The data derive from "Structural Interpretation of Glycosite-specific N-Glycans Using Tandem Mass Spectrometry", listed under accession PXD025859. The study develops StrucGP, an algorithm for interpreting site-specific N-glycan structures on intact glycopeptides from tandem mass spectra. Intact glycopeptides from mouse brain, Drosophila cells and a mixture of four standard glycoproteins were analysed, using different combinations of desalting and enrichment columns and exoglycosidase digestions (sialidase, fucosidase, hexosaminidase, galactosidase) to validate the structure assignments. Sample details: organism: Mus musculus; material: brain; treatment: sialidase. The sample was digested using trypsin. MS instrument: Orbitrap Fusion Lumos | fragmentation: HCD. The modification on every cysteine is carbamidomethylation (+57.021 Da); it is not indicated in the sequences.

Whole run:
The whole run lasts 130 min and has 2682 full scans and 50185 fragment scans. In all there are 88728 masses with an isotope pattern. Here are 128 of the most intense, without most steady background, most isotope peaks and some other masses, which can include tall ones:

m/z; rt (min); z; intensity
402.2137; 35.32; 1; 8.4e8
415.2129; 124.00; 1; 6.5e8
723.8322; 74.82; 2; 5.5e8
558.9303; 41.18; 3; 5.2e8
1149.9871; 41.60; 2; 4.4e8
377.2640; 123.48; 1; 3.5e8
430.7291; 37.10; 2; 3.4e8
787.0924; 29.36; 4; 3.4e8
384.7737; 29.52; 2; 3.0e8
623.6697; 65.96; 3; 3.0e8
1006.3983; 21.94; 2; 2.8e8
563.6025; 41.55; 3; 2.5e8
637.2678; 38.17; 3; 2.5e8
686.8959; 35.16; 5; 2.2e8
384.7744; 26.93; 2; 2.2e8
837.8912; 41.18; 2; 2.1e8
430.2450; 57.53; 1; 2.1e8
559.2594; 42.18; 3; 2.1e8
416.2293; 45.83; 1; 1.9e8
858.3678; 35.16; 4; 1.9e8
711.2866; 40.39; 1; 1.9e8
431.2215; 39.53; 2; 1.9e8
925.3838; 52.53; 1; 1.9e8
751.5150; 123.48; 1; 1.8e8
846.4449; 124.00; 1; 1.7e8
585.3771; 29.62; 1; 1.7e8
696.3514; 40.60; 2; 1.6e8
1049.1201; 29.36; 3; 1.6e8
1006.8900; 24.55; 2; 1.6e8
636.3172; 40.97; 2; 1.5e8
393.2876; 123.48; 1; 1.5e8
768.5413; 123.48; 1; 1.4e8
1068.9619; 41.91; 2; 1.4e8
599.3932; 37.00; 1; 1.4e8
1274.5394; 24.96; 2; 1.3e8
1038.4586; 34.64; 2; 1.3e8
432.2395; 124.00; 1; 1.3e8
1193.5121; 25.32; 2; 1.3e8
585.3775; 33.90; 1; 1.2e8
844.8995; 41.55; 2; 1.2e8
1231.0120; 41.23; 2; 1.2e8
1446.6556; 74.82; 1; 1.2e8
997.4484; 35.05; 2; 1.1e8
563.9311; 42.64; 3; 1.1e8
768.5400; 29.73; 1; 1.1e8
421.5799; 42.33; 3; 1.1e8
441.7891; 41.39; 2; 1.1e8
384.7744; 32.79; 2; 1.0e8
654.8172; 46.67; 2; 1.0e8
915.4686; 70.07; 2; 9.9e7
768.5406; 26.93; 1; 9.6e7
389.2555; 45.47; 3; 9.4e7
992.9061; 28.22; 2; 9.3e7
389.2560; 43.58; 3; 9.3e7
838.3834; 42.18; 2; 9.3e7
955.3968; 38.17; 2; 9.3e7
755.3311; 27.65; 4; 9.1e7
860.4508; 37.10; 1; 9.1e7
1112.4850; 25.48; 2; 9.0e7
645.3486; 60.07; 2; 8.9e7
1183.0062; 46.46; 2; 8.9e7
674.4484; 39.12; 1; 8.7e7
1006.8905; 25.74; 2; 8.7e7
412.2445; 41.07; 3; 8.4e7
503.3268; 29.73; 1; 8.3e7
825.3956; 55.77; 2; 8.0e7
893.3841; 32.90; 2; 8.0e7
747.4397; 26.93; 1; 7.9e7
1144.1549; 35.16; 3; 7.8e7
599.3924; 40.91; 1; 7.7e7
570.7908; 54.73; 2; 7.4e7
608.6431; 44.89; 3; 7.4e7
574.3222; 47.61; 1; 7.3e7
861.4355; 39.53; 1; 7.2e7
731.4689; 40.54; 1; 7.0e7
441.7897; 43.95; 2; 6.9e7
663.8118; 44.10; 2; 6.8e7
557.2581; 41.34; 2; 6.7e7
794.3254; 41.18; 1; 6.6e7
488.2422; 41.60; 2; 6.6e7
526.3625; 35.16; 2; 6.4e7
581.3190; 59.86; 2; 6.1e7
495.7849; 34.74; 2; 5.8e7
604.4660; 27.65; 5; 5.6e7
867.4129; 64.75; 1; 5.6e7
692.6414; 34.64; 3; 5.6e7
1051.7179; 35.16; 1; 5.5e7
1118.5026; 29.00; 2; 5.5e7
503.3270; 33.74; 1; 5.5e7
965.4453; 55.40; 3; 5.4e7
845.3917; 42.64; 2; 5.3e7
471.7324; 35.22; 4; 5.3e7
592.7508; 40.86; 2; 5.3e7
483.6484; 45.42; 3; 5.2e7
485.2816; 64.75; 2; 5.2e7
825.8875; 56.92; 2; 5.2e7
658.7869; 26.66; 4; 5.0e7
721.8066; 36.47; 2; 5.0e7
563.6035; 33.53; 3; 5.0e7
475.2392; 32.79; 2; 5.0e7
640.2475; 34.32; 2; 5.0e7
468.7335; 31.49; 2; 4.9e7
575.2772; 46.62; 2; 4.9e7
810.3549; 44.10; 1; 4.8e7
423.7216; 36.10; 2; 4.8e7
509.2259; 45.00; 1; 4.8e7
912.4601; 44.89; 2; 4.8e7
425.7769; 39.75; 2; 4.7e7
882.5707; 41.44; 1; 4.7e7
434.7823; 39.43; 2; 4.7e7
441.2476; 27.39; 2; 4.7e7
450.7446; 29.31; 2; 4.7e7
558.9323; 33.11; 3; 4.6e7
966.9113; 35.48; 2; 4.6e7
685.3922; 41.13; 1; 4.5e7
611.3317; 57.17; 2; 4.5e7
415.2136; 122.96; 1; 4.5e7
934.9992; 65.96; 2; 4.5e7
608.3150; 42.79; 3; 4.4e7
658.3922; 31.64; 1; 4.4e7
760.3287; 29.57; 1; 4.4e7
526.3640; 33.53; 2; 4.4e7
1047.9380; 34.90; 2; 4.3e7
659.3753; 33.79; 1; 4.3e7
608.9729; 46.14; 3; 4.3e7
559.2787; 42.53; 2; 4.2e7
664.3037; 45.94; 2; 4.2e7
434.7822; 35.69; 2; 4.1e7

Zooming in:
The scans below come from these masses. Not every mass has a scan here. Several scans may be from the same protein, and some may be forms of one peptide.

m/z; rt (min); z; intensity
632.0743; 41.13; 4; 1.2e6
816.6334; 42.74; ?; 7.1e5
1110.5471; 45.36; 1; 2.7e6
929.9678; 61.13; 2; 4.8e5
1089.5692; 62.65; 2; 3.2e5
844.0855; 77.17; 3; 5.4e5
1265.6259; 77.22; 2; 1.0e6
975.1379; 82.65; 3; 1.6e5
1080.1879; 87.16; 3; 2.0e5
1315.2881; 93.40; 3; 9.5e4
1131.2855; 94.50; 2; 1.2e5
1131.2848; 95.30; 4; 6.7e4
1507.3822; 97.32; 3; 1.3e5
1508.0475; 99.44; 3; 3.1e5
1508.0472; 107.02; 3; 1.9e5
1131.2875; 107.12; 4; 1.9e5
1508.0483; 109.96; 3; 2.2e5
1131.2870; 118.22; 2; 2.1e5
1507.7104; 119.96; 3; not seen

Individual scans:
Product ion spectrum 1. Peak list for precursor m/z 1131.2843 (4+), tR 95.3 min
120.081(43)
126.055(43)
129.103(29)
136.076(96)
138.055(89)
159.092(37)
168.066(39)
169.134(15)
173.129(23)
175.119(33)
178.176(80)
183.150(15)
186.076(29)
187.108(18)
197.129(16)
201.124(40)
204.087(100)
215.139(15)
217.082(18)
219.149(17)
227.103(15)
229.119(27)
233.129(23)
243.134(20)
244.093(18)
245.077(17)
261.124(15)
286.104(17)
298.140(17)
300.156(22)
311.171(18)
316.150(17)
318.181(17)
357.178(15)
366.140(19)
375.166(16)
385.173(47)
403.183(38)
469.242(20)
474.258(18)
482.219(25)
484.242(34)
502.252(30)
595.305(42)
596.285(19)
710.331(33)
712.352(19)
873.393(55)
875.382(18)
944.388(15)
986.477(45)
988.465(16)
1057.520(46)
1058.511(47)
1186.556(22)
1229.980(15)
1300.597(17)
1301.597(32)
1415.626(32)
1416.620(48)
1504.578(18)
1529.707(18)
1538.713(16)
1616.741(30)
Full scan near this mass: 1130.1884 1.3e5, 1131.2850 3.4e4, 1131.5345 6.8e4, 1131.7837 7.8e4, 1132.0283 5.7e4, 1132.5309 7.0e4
Best hit: VSDTVVEPYNATLSVHQLVENTDETYSIDN[Deamidated]EALYDICFR picked at isotope +1 (prob. 60%); alternatively VSDTVVEPYNATLSVHQ[Deamidated]LVENTDETYSIDN[Deamidated]EALYDICFR (prob. 10%); alternatively VSDTVVEPYN[Deamidated]ATLSVHQLVENTDETYSIDN[Deamidated]EALYDICFR (prob. 5%); alternatively VSDTVVEPYNATLSVHQLVEN[Deamidated]TDETYSIDN[Deamidated]EALYDICFR (prob. 5%)
From: Tubulin beta-2A chain (Tubb2a, Q7TMM9), if the peptide is right
Annotation, taking the likeliest candidate: 136.076 = immonium Y, 873.393 = y6, 1416.620 = y11, 385.173 = b4-H2O, 1057.520 = y8, 986.477 = y7, 120.081 = immonium F, 595.305 = y4, 403.183 = b4, 484.242 = b5-H2O, 710.331 = y5, 175.119 = y1, 1301.597 = y10, 502.252 = b5, 1616.741 = y13, 482.219 = y3, 1186.556 = y9, 712.352 = b7-H2O, 474.258 = a5, 187.108 = b2, 1529.707 = y12, 316.150 = int DTV, 298.140 = int DTV-H2O, 375.166 = int PYN

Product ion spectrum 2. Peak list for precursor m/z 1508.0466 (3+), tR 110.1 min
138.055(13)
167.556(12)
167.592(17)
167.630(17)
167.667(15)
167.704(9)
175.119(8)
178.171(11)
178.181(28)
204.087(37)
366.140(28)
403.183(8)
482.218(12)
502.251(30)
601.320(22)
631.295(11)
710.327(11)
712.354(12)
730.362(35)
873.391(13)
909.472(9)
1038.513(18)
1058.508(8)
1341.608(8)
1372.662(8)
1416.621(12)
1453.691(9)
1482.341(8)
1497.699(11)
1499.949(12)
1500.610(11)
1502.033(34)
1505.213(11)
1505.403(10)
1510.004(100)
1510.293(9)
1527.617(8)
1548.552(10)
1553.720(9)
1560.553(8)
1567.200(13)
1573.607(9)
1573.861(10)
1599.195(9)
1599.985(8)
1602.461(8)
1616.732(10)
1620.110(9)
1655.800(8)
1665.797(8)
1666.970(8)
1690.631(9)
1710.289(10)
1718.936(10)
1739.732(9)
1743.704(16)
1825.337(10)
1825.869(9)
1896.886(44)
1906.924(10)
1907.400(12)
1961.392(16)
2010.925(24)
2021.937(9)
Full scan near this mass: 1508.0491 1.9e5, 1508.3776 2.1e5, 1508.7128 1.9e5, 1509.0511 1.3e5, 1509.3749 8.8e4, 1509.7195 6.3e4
Best hit: VSDTVVEPYNATLSVHQ[Deamidated]LVENTDETYSIDN[Deamidated]EALYDICFR (prob. 50%); alternatively VSDTVVEPYNATLSVHQLVEN[Deamidated]TDETYSIDN[Deamidated]EALYDICFR (prob. 30%); alternatively VSDTVVEPYN[Deamidated]ATLSVHQLVENTDETYSIDN[Deamidated]EALYDICFR (prob. 5%)
The fragments leave the site open.
From: Tubulin beta-2A chain (Tubb2a, Q7TMM9)
Annotation, taking the likeliest candidate: 1896.886 = y32++, 730.362 = b7, 1502.033 = prec-H2O+++, 502.251 = b5, 2010.925 = y34++, 601.320 = b6, 1961.392 = y33++, 873.391 = y6, 1567.200 = y26++, 1416.621 = y11, 482.218 = y3, 712.354 = b7-H2O, 710.327 = y5, 1825.337 = b33++, 1616.732 = y13, 1453.691 = b26++, 403.183 = b4, 1372.662 = b13-NH3, 175.119 = y1

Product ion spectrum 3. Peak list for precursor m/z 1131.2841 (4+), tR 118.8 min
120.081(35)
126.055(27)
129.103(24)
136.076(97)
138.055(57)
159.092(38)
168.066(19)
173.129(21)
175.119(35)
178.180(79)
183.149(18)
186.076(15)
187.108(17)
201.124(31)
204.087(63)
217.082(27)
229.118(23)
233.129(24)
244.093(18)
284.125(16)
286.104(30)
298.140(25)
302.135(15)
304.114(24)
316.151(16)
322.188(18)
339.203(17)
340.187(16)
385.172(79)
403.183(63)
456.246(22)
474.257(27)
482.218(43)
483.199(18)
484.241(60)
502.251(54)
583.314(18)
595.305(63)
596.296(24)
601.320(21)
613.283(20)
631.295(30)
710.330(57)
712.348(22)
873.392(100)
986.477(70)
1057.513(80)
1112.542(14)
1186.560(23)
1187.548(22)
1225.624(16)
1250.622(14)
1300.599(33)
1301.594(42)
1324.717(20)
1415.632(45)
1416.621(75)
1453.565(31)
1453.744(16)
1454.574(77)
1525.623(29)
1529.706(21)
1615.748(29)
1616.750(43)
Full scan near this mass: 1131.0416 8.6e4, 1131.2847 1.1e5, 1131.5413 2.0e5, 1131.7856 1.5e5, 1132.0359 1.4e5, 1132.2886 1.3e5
Best hit: VSDTVVEPYN[Deamidated]ATLSVHQLVENTDETYSIDNEALYDICFR picked at isotope +1 (prob. 35%); alternatively VSDTVVEPYNATLSVHQLVENTDETYSIDN[Deamidated]EALYDICFR picked at isotope +1 (prob. 25%); alternatively VSDTVVEPYN[Deamidated]ATLSVHQ[Deamidated]LVENTDETYSIDNEALYDICFR (prob. 5%); alternatively VSDTVVEPYNATLSVHQ[Deamidated]LVEN[Deamidated]TDETYSIDNEALYDICFR (prob. 5%)
From: Tubulin beta-2A chain (Tubb2a, Q7TMM9), if the peptide is right
Annotation, taking the likeliest candidate: 873.392 = y6, 136.076 = immonium Y, 1057.513 = y8, 385.172 = b4-H2O, 986.477 = y7, 403.183 = b4, 595.305 = y4, 484.241 = b5-H2O, 710.330 = y5, 502.251 = b5, 1415.632 = y11, 482.218 = y3, 1616.750 = y13 iso1, 1301.594 = y10 iso1, 175.119 = y1, 120.081 = immonium F, 1300.599 = y10, 201.124 = int TV, 286.104 = int SDT-H2O, 1615.748 = y13, 474.257 = a5, 217.082 = int DT, 298.140 = int DTV-H2O, 304.114 = int SDT, 229.118 = int VE, 1186.560 = y9, 456.246 = int LVEN, 712.348 = b7-H2O, 601.320 = b6, 173.129 = int TV-CO, 244.093 = int EN, 583.314 = b6-H2O, 322.188 = y2, 187.108 = b2, 284.125 = b3-H2O, 316.151 = int DTV, 302.135 = b3

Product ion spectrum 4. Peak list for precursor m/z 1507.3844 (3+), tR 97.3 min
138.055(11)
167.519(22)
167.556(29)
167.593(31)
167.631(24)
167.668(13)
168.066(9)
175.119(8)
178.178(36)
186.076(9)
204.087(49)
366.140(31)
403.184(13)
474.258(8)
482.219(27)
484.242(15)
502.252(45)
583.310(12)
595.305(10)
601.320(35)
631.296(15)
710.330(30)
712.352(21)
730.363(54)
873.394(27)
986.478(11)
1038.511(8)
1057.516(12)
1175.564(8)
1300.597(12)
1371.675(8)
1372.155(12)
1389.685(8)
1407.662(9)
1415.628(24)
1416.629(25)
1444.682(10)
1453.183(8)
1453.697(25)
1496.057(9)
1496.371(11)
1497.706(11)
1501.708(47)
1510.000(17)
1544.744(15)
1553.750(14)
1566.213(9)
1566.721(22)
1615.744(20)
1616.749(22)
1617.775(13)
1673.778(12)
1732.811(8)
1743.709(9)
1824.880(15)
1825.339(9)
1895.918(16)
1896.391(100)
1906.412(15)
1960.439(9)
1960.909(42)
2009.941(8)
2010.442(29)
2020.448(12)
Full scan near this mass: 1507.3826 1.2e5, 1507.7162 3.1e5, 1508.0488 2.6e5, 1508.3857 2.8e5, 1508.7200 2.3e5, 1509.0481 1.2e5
Best hit: VSDTVVEPYNATLSVHQLVENTDETYSIDNEALYDICFR (prob. 90%)
From: Tubulin beta-2A chain (Tubb2a, Q7TMM9)
Annotation: 730.363 = b7, 1501.708 = prec-NH3+++, 502.252 = b5, 601.320 = b6, 710.330 = y5, 2010.442 = y34++ iso1, 482.219 = y3, 873.394 = y6, 1453.697 = b26++ iso1, 1416.629 = y11 iso1, 1415.628 = y11, 1616.749 = y13 iso1, 1566.721 = y26++ iso1, 712.352 = b7-H2O, 1615.744 = y13, 1544.744 = b28-NH3++, 484.242 = b5-H2O, 403.184 = b4, 583.310 = b6-H2O, 1300.597 = y10, 1057.516 = y8, 986.478 = y7, 1444.682 = b26-NH3++, 595.305 = y4, 1566.213 = y26++, 1453.183 = b26++, 175.119 = y1, 1175.564 = b11, 2009.941 = y34++, 474.258 = a5, 1389.685 = b13

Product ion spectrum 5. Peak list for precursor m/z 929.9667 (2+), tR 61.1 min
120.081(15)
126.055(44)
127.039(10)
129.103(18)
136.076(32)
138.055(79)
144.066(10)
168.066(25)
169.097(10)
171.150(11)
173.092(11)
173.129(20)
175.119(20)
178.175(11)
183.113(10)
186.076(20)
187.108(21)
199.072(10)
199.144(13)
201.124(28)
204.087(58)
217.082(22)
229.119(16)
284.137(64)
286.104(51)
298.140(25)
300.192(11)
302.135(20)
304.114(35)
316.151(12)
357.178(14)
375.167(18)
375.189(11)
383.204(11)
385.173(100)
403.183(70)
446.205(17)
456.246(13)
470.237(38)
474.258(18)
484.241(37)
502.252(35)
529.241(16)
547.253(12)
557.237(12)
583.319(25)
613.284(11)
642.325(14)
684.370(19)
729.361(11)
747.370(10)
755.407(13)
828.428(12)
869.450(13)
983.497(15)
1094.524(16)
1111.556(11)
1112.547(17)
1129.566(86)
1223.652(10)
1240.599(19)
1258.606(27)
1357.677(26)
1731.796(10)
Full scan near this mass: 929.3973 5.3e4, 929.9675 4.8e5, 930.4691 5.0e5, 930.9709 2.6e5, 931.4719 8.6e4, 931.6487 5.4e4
Best hit: VSDTVVEPYNATLSVHQ (prob. 99%)
From: Tubulin beta-2A chain (Tubb2a, Q7TMM9) (or a close relative)
Annotation: 385.173 = b4-H2O, 1129.566 = y10, 403.183 = b4, 284.137 = y2, 286.104 = int SDT-H2O, 470.237 = y4, 484.241 = b5-H2O, 304.114 = int SDT, 502.252 = b5, 136.076 = immonium Y, 201.124 = int TV, 1258.606 = y11, 1357.677 = y12, 298.140 = int DTV-H2O, 583.319 = y5, 217.082 = int DT, 187.108 = b2, 302.135 = b3, 173.129 = int TV-CO, 1240.599 = y11-H2O, 684.370 = y6, 375.167 = int PYN, 474.258 = a5, 1112.547 = y10-NH3, 446.205 = int PYNA, 229.119 = int VE, 869.450 = y8, 199.144 = int VV, 755.407 = y7, 316.151 = int DTV, 547.253 = int PYNAT, 171.150 = int VV-CO, 375.189 = a4, 383.204 = y3, 1111.556 = y10-H2O, 300.192 = int TVV, 173.092 = int AT, 183.113 = int TV-H2O, 199.072 = int DT-H2O, 169.097 = b2-H2O

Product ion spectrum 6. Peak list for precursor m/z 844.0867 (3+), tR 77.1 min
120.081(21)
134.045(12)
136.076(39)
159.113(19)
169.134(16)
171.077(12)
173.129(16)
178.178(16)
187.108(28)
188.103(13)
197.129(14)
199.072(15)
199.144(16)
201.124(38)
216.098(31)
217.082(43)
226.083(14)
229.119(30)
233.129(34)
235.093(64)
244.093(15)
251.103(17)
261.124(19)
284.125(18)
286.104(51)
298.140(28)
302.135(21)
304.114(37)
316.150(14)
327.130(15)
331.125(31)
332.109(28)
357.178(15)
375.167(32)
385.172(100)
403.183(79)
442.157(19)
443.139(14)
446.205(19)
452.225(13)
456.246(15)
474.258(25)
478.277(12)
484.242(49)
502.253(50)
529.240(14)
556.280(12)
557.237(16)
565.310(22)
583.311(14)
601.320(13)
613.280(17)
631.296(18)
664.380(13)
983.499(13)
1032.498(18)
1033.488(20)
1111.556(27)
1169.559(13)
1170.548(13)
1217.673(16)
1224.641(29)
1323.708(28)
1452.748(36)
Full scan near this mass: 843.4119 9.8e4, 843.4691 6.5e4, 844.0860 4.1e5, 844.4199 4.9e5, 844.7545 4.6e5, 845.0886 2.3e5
Relative to scan 5, the neutral mass is about 671.32 Da heavier. Shared peaks include scan 5's b2, b3, b4 and b5.
Best hit: VSDTVVEPYNATLSVHQLVENTD (prob. 90%)
From: Tubulin beta-2A chain (Tubb2a, Q7TMM9) (or a close relative)
Annotation: 385.172 = b4-H2O, 403.183 = b4, 235.093 = y2, 286.104 = int SDT-H2O, 502.253 = b5, 484.242 = b5-H2O, 217.082 = y2-H2O, 136.076 = immonium Y, 304.114 = int SDT, 375.167 = int PYN, 331.125 = y3-H2O, 332.109 = y3-NH3, 298.140 = int DTV-H2O, 187.108 = b2, 474.258 = a5, 302.135 = b3, 159.113 = a2, 446.205 = int PYNA, 284.125 = b3-H2O, 456.246 = int LVEN, 316.150 = int DTV, 583.311 = b6-H2O, 452.225 = int SVHQ, 601.320 = b6, 134.045 = y1, 478.277 = int VHQL

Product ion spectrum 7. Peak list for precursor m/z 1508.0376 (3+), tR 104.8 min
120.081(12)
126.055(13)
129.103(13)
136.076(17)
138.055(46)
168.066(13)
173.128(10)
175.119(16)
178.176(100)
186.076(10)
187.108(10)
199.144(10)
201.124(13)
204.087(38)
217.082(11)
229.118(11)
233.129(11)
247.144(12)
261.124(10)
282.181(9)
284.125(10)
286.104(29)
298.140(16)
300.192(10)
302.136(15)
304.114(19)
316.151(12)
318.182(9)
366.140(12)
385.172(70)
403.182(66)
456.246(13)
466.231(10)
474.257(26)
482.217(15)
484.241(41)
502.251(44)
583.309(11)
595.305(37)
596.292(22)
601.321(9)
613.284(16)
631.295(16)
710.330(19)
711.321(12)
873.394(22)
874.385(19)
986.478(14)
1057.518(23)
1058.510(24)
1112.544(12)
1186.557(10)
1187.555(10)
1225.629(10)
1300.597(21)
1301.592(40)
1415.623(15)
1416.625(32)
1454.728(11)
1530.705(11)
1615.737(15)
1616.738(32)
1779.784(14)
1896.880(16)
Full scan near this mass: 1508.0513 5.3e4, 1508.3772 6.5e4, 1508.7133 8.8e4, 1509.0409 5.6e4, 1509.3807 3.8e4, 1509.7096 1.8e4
Best hit: VSDTVVEPYNATLSVHQ[Deamidated]LVENTDETYSIDN[Deamidated]EALYDICFR (prob. 30%); alternatively VSDTVVEPYN[Deamidated]ATLSVHQLVENTDETYSIDN[Deamidated]EALYDICFR (prob. 20%); alternatively VSDTVVEPYNATLSVHQLVEN[Deamidated]TDETYSIDN[Deamidated]EALYDICFR (prob. 15%)
The fragments leave the site open.
From: Tubulin beta-2A chain (Tubb2a, Q7TMM9), if the peptide is right
Annotation, taking the likeliest candidate: 385.172 = b4-H2O, 403.182 = b4, 502.251 = b5, 484.241 = b5-H2O, 1301.592 = y10, 595.305 = y4, 1416.625 = y11, 1616.738 = y13, 286.104 = int SDT-H2O, 474.257 = a5, 1057.518 = y8, 873.394 = y6, 304.114 = int SDT, 710.330 = y5, 136.076 = immonium Y, 1896.880 = y32++, 175.119 = y1, 298.140 = int DTV-H2O, 482.217 = y3, 302.136 = b3, 1779.784 = y14, 986.478 = y7, 201.124 = int TV, 456.246 = int LVEN, 316.151 = int DTV, 120.081 = immonium F, 583.309 = b6-H2O, 233.129 = int PY-CO, 217.082 = int DT, 229.118 = int VE, 173.128 = int TV-CO, 300.192 = int TVV, 261.124 = int PY, 1187.555 = y9 iso1, 199.144 = int VV, 187.108 = b2, 1186.557 = y9, 284.125 = b3-H2O, 282.181 = int TVV-H2O, 601.321 = b6

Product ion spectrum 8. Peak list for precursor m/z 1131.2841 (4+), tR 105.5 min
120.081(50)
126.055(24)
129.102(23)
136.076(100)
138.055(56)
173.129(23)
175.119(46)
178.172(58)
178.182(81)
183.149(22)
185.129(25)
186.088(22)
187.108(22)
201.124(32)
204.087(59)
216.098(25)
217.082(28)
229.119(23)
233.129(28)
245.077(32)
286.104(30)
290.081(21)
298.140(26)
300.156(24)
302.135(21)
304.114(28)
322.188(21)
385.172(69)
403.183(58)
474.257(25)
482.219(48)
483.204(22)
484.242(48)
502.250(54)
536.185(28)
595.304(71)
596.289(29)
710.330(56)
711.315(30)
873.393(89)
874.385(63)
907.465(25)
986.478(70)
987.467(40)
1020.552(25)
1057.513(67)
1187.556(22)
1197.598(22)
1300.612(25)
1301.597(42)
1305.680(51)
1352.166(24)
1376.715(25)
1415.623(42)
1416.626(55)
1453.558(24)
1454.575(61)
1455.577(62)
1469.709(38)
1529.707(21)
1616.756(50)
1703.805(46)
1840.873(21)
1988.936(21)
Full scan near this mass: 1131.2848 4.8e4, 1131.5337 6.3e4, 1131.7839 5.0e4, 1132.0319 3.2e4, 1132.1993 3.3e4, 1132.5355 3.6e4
Best hit: VSDTVVEPYNATLSVHQLVENTDETYSIDN[Deamidated]EALYDICFR picked at isotope +1 (prob. 35%); alternatively VSDTVVEPYNATLSVHQLVEN[Deamidated]TDETYSIDNEALYDICFR picked at isotope +1 (prob. 25%); alternatively VSDTVVEPYNATLSVHQ[Deamidated]LVENTDETYSIDN[Deamidated]EALYDICFR (prob. 5%)
From: Tubulin beta-2A chain (Tubb2a, Q7TMM9), if the peptide is right
Annotation, taking the likeliest candidate: 136.076 = immonium Y, 873.393 = y6, 595.304 = y4, 986.478 = y7, 385.172 = b4-H2O, 1057.513 = y8, 403.183 = b4, 710.330 = y5, 502.250 = b5, 120.081 = immonium F, 484.242 = b5-H2O, 482.219 = y3, 175.119 = y1, 1301.597 = y10, 245.077 = int DE, 201.124 = int TV, 286.104 = int SDT-H2O, 304.114 = int SDT, 217.082 = int DT, 474.257 = a5, 216.098 = int NT, 185.129 = int AL, 173.129 = int TV-CO, 229.119 = int VE, 186.088 = int NA, 187.108 = b2, 322.188 = y2, 302.135 = b3, 1529.707 = y12

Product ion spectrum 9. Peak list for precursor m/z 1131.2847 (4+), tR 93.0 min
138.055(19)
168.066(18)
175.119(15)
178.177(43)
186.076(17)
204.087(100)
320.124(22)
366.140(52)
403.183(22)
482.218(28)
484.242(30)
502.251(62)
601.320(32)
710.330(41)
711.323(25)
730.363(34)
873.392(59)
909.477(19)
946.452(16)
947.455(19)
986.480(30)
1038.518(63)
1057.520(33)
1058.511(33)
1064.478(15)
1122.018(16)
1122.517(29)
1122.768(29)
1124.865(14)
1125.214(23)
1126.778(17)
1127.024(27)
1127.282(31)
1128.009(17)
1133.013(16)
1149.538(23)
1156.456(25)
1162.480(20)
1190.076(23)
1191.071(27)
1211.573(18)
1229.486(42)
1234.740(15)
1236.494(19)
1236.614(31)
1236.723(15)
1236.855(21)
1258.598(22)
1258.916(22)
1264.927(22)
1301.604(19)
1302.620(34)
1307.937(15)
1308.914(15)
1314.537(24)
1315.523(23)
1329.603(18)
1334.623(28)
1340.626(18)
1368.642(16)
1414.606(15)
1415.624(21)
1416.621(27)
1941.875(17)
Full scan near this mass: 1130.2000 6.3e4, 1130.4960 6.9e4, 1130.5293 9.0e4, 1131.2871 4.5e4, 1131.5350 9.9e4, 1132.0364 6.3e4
Best hit: VSDTVVEPYNATLSVHQLVEN[Deamidated]TDETYSIDNEALYDICFR picked at isotope +1 (prob. 65%); alternatively VSDTVVEPYNATLSVHQ[Deamidated]LVENTDETYSIDNEALYDICFR picked at isotope +1 (prob. 15%)
From: Tubulin beta-2A chain (Tubb2a, Q7TMM9), if the peptide is right
Annotation, taking the likeliest candidate: 502.251 = b5, 873.392 = y6, 710.330 = y5, 730.363 = b7, 1057.520 = y8, 601.320 = b6, 1127.282 = prec-NH3++++ iso2, 986.480 = y7, 484.242 = b5-H2O, 482.218 = y3, 1127.024 = prec-NH3++++ iso1, 1416.621 = y11 iso1, 1191.071 = b22-NH3++, 1258.598 = b12-H2O, 403.183 = b4, 1415.624 = y11, 1340.626 = y34+++, 1126.778 = prec-NH3++++, 175.119 = y1

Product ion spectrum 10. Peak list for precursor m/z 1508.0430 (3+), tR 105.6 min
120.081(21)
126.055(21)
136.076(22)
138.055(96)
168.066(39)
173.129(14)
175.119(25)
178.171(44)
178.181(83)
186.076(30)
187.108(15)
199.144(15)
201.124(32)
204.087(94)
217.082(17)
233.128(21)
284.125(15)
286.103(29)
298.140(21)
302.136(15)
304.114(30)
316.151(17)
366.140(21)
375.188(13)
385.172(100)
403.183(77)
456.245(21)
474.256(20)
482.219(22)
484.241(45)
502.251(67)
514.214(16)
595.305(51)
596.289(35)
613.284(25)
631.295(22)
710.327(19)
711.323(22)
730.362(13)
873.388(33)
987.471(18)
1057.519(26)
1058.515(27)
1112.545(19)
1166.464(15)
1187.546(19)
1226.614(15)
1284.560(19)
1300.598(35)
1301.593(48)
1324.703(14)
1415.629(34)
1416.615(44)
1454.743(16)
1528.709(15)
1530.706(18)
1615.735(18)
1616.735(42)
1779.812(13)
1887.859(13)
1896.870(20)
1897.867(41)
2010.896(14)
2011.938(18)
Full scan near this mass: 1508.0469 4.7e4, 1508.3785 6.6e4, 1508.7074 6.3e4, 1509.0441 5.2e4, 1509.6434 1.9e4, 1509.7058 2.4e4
Best hit: VSDTVVEPYNATLSVHQ[Deamidated]LVENTDETYSIDN[Deamidated]EALYDICFR (prob. 20%); alternatively VSDTVVEPYNATLSVHQLVEN[Deamidated]TDETYSIDN[Deamidated]EALYDICFR (prob. 10%); alternatively VSDTVVEPYN[Deamidated]ATLSVHQLVENTDETYSIDN[Deamidated]EALYDICFR (prob. 10%); alternatively VSDTVVEPYNATLSVHQLVEN[Deamidated]TDETYSIDNEALYDICFR picked at isotope +1 (prob. 10%)
From: Tubulin beta-2A chain (Tubb2a, Q7TMM9), if the peptide is right
Annotation, taking the likeliest candidate: 385.172 = b4-H2O, 403.183 = b4, 502.251 = b5, 595.305 = y4, 1301.593 = y10, 484.241 = b5-H2O, 1416.615 = y11, 1616.735 = y13, 1897.867 = b34-H2O++, 873.388 = y6, 201.124 = int TV, 304.114 = int SDT, 286.103 = int SDT-H2O, 1058.515 = y8 iso1, 1057.519 = y8, 175.119 = y1, 136.076 = immonium Y, 482.219 = y3, 456.245 = int LVEN, 120.081 = immonium F, 298.140 = int DTV-H2O, 1896.870 = y32++, 474.256 = a5, 710.327 = y5, 1284.560 = y21++, 2011.938 = b36-H2O++, 316.151 = int DTV, 217.082 = int DT, 199.144 = int VV, 187.108 = b2, 302.136 = b3, 284.125 = b3-H2O, 173.129 = int TV-CO, 730.362 = b7, 375.188 = a4, 1779.812 = y14, 1887.859 = y32-H2O++

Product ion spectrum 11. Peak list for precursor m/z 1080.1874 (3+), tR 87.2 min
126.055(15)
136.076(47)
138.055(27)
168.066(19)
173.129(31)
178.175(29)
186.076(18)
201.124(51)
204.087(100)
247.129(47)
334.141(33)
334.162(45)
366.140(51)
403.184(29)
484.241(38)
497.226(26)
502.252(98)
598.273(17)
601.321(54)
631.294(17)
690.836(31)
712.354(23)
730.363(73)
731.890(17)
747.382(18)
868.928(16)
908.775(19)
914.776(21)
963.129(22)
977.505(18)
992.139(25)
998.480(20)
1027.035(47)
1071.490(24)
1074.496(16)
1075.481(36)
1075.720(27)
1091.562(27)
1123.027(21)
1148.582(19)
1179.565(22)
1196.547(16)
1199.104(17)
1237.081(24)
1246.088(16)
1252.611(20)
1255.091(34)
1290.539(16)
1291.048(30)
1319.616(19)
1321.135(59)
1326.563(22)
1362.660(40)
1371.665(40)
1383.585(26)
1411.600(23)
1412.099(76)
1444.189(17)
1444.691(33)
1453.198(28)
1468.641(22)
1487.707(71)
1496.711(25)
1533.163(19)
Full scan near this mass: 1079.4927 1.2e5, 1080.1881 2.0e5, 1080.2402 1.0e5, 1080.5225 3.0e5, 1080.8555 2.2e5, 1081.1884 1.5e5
Against scan 6, this peptide measures about 708.30 Da heavier. The peaks in common include scan 6's b4, b5 and b6.
Best hit: VSDTVVEPYNATLSVHQLVENTDETYSID (prob. 90%)
From: Tubulin beta-2A chain (Tubb2a, Q7TMM9)
Annotation: 502.252 = b5, 730.363 = b7, 1487.707 = b27-H2O++, 1321.135 = b24++, 601.321 = b6, 201.124 = int TV, 247.129 = y2, 1027.035 = b19++, 136.076 = immonium Y, 334.162 = y3, 1362.660 = b25-H2O++, 1371.665 = b25++, 484.241 = b5-H2O, 1255.091 = y22++, 1444.691 = b26-NH3++, 173.129 = int TV-CO, 403.184 = b4, 1453.198 = b26++, 1091.562 = b20++, 497.226 = y4, 1496.711 = b27++, 712.354 = b7-H2O, 1148.582 = b21++, 1319.616 = y23++, 977.505 = b18++, 1199.104 = b22++, 1444.189 = b26-H2O++, 598.273 = y5, 1246.088 = y22-H2O++

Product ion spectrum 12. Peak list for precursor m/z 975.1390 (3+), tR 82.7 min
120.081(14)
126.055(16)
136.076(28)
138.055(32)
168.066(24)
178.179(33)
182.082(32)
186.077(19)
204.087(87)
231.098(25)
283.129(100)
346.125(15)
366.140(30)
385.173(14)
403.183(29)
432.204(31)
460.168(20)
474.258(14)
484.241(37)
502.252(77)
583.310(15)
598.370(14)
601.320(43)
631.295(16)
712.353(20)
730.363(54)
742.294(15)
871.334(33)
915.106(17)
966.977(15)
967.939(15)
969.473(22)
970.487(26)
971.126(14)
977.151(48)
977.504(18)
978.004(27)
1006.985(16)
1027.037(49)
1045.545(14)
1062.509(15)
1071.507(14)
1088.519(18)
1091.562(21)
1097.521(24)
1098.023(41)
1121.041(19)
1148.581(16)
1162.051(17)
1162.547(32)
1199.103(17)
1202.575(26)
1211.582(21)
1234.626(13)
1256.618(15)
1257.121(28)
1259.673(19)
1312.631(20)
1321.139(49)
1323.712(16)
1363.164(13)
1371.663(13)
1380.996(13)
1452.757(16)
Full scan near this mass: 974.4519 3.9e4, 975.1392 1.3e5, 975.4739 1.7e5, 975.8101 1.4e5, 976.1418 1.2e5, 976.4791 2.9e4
Relative to scan 11, the neutral mass is about 315.15 Da lighter. The peaks in common include scan 11's b7, b18++, b19++, b20++, b21++, b22++, b24++ and b25++. Moved by the same mass, divided by the ion's charge: that scan's y4 to 182.082 (y1 here), y5 to 283.129 (y2 here), y22++ to 1097.521 (y19++ here), y23++ to 1162.051 (y20++ here).
Best hit: VSDTVVEPYNATLSVHQLVENTDETY (prob. 90%)
From: Tubulin beta-2A chain (Tubb2a, Q7TMM9) (or a close relative)
Annotation: 283.129 = y2, 502.252 = b5, 730.363 = b7, 1321.139 = b24++, 1027.037 = b19++, 601.320 = b6, 1098.023 = y19++ iso1, 484.241 = b5-H2O, 871.334 = y7, 1162.547 = y20++ iso1, 182.082 = y1, 403.183 = b4, 1257.121 = b23++ iso1, 136.076 = immonium Y, 978.004 = b18++ iso1, 1202.575 = y21-H2O++, 231.098 = int ET, 1097.521 = y19++, 1091.562 = b20++, 1211.582 = y21++, 460.168 = int ENTD, 1312.631 = b24-NH3++, 712.353 = b7-H2O, 977.504 = b18++, 1088.519 = y19-H2O++, 1199.103 = b22++, 1162.051 = y20++, 1148.581 = b21++, 346.125 = int TDE, 742.294 = y6, 1256.618 = b23++, 583.310 = b6-H2O, 385.173 = b4-H2O, 474.258 = a5, 1371.663 = b25++

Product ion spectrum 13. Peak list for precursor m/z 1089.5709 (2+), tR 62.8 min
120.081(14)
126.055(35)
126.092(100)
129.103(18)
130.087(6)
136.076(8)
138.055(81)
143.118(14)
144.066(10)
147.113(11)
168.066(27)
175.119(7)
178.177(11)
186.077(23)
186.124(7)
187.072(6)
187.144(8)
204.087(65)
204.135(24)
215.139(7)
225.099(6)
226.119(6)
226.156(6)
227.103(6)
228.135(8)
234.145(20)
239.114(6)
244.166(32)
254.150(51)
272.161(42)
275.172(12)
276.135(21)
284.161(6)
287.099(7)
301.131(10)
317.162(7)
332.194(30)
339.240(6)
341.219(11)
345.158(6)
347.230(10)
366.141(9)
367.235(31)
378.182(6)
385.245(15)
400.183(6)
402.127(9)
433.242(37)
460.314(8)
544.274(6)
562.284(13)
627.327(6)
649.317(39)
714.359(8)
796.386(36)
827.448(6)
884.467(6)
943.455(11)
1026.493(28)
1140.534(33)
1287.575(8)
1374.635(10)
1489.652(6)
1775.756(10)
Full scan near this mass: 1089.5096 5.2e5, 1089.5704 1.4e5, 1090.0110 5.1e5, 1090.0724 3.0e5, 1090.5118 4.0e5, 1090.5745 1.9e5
Best hit: FQLTHSLGGGTGSGM[Oxidation]GTLLISK (prob. 45%); alternatively FQLTHSLGGGTGSGM[Oxidation]GTLLLSK (prob. 45%)
The sequence fits with Ile and with Leu.
From: Tubulin beta-2A chain (Tubb2a, Q7TMM9) (or a close relative)
Annotation, taking the likeliest candidate: 276.135 = b2, 234.145 = y2, 129.103 = y1-H2O, 120.081 = immonium F, 147.113 = y1, 347.230 = y3, 714.359 = b6, 460.314 = y4, 827.448 = b7, 130.087 = y1-NH3, 884.467 = b8, 627.327 = b5

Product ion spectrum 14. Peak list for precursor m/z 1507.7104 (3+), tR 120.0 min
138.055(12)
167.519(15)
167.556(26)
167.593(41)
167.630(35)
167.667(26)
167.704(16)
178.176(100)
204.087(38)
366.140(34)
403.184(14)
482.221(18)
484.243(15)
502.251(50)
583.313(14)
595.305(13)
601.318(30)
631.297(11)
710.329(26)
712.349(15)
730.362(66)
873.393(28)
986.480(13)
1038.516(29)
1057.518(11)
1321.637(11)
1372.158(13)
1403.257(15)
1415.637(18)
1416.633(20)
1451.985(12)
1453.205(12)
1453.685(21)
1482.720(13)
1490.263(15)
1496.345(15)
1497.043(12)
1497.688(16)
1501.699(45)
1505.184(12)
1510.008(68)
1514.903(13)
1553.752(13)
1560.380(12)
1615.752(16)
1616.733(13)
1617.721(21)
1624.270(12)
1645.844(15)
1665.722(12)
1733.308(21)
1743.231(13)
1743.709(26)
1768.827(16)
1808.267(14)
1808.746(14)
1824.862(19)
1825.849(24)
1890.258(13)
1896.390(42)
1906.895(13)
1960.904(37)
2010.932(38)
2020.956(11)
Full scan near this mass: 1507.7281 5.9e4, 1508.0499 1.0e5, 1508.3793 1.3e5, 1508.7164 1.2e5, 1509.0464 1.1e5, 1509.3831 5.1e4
Best hit: VSDTVVEPYNATLSVHQ[Deamidated]LVENTDETYSIDNEALYDICFR (prob. 40%); alternatively VSDTVVEPYN[Deamidated]ATLSVHQLVENTDETYSIDNEALYDICFR (prob. 20%); alternatively VSDTVVEPYNATLSVHQLVEN[Deamidated]TDETYSIDNEALYDICFR (prob. 20%)
The fragments leave the site open.
From: Tubulin beta-2A chain (Tubb2a, Q7TMM9)
Annotation, taking the likeliest candidate: 730.362 = b7, 502.251 = b5, 1501.699 = prec-H2O+++, 1896.390 = y32++, 1960.904 = y33++, 601.318 = b6, 873.393 = y6, 710.329 = y5, 1453.685 = b26++, 1416.633 = y11 iso1, 1824.862 = b33++, 1415.637 = y11, 482.221 = y3, 1615.752 = y13, 712.349 = b7-H2O, 484.243 = b5-H2O, 403.184 = b4, 583.313 = b6-H2O, 1372.158 = b25++, 595.305 = y4, 1553.752 = b28++, 986.480 = y7, 1057.518 = y8, 1321.637 = b24++

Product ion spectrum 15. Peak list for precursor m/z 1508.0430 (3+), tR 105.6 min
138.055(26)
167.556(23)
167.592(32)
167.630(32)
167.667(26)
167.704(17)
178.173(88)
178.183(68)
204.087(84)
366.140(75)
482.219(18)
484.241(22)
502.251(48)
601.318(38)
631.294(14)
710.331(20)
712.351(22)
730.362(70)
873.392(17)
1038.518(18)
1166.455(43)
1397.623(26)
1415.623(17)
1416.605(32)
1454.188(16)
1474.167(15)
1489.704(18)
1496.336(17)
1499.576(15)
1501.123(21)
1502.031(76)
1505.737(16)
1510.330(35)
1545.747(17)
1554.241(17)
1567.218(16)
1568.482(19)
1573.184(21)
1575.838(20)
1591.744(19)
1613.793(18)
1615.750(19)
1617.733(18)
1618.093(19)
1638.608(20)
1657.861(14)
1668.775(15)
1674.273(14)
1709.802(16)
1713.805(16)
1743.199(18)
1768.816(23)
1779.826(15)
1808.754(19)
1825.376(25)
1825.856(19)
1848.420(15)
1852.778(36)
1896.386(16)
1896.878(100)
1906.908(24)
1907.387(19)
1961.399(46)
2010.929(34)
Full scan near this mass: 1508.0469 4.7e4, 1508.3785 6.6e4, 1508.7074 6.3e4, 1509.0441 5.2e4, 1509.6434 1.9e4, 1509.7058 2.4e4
Relative to scan 4, this peptide measures about 1.98 Da heavier. The peaks in common include that scan's b5, b6, b7, y3, y5, y6, y11 and y13. Moved by the same mass, divided by the ion's charge: that scan's b26++ to 1454.188, y26++ to 1567.218, y34++ to 2010.929.
Best hit: VSDTVVEPYNATLSVHQ[Deamidated]LVEN[Deamidated]TDETYSIDNEALYDICFR (prob. 70%)
From: Tubulin beta-2A chain (Tubb2a, Q7TMM9), if the peptide is right
Annotation: 1896.878 = y32++, 1502.031 = prec-H2O+++, 730.362 = b7, 502.251 = b5, 1961.399 = y33++, 601.318 = b6, 2010.929 = y34++, 1397.623 = y11-H2O, 1825.376 = b33++, 1906.908 = b34++, 1768.816 = b32++, 712.351 = b7-H2O, 484.241 = b5-H2O, 710.331 = y5, 1615.750 = y13, 482.219 = y3, 1545.747 = b28-NH3++, 1415.623 = y11, 1554.241 = b28++, 873.392 = y6, 1454.188 = b26++, 1567.218 = y26++, 1709.802 = y29++, 1474.167 = y24++, 1668.775 = b30++, 1674.273 = y28++

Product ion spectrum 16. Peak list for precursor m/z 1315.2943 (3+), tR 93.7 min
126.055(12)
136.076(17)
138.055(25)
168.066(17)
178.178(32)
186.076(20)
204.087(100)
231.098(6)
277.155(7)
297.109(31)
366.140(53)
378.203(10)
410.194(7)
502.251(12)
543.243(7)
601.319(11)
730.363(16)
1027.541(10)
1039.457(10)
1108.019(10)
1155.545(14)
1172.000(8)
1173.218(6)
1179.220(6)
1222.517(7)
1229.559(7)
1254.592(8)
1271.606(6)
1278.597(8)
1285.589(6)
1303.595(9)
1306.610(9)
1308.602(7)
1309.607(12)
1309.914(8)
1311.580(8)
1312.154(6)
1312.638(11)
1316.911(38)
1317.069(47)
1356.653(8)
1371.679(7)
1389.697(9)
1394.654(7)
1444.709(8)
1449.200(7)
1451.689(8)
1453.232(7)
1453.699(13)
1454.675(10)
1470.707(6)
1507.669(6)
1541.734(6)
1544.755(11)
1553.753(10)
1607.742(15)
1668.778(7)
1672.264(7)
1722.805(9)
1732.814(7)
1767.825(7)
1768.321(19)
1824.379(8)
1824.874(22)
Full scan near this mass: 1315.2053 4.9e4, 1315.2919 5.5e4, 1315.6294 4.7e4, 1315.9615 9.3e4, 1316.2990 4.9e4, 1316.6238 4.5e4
Compared with scan 4, the neutral mass is about 576.27 Da lighter. The peaks in common include scan 4's b5, b6, b7 and b13. Moved by the same mass: scan 4's y13 to 1039.457 (y9 here).
Best hit: VSDTVVEPYNATLSVHQLVENTDETYSIDNEALYD (prob. 90%)
From: Tubulin beta-2A chain (Tubb2a, Q7TMM9)
Annotation: 297.109 = y2, 1824.874 = b33++ iso1, 1768.321 = b32++ iso1, 136.076 = immonium Y, 730.363 = b7, 1607.742 = y28++, 1309.607 = prec-NH3+++, 502.251 = b5, 1544.755 = b28-NH3++, 601.319 = b6, 1312.638 = b24-NH3++, 1039.457 = y9, 1389.697 = b13, 1824.379 = b33++, 1672.264 = y29++, 410.194 = y3, 1767.825 = b32++

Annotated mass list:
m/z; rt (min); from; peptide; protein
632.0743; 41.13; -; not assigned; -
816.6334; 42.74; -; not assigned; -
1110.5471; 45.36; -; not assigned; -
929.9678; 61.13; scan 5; VSDTVVEPYNATLSVHQ; Tubb2a (or a close relative)
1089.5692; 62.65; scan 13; FQLTHSLGGGTGSGM[Oxidation]GTLLISK (I or L uncertain); Tubb2a (or a close relative)
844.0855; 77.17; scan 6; VSDTVVEPYNATLSVHQLVENTD; Tubb2a (or a close relative)
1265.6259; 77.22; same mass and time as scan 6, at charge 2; VSDTVVEPYNATLSVHQLVENTD; Tubb2a (or a close relative)
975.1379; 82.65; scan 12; VSDTVVEPYNATLSVHQLVENTDETY; Tubb2a (or a close relative)
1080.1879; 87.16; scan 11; VSDTVVEPYNATLSVHQLVENTDETYSID; Tubb2a
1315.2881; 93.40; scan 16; VSDTVVEPYNATLSVHQLVENTDETYSIDNEALYD; Tubb2a
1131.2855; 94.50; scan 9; VSDTVVEPYNATLSVHQLVEN[Deamidated]TDETYSIDNEALYDICFR picked at isotope +1 (uncertain); Tubb2a, if the peptide is right
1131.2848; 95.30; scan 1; VSDTVVEPYNATLSVHQLVENTDETYSIDN[Deamidated]EALYDICFR picked at isotope +1 (uncertain); Tubb2a, if the peptide is right
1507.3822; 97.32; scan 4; VSDTVVEPYNATLSVHQLVENTDETYSIDNEALYDICFR; Tubb2a
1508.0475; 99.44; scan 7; VSDTVVEPYNATLSVHQ[Deamidated]LVENTDETYSIDN[Deamidated]EALYDICFR (only a guess); Tubb2a, if the peptide is right
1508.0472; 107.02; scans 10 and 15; VSDTVVEPYNATLSVHQ[Deamidated]LVEN[Deamidated]TDETYSIDNEALYDICFR (uncertain); Tubb2a, if the peptide is right
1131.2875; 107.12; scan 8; VSDTVVEPYNATLSVHQLVENTDETYSIDN[Deamidated]EALYDICFR picked at isotope +1 (only a guess); Tubb2a, if the peptide is right
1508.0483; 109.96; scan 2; VSDTVVEPYNATLSVHQ[Deamidated]LVENTDETYSIDN[Deamidated]EALYDICFR (site uncertain); Tubb2a
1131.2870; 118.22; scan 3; VSDTVVEPYN[Deamidated]ATLSVHQLVENTDETYSIDNEALYDICFR picked at isotope +1 (only a guess); Tubb2a, if the peptide is right
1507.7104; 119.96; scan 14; VSDTVVEPYNATLSVHQ[Deamidated]LVENTDETYSIDNEALYDICFR (site uncertain); Tubb2a

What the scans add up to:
- Scans 2, 4, 5, 6, 11, 12, 13, 14 and 16: 7 peptides of Tubulin beta-2A chain (Tubb2a, Q7TMM9). These scans cover residues 133-154 and 175-213 of its 445 residues. 4 of the peptides could also come from a close relative. Scans 1, 3, 7, 8, 9, 10 and 15 may belong here too.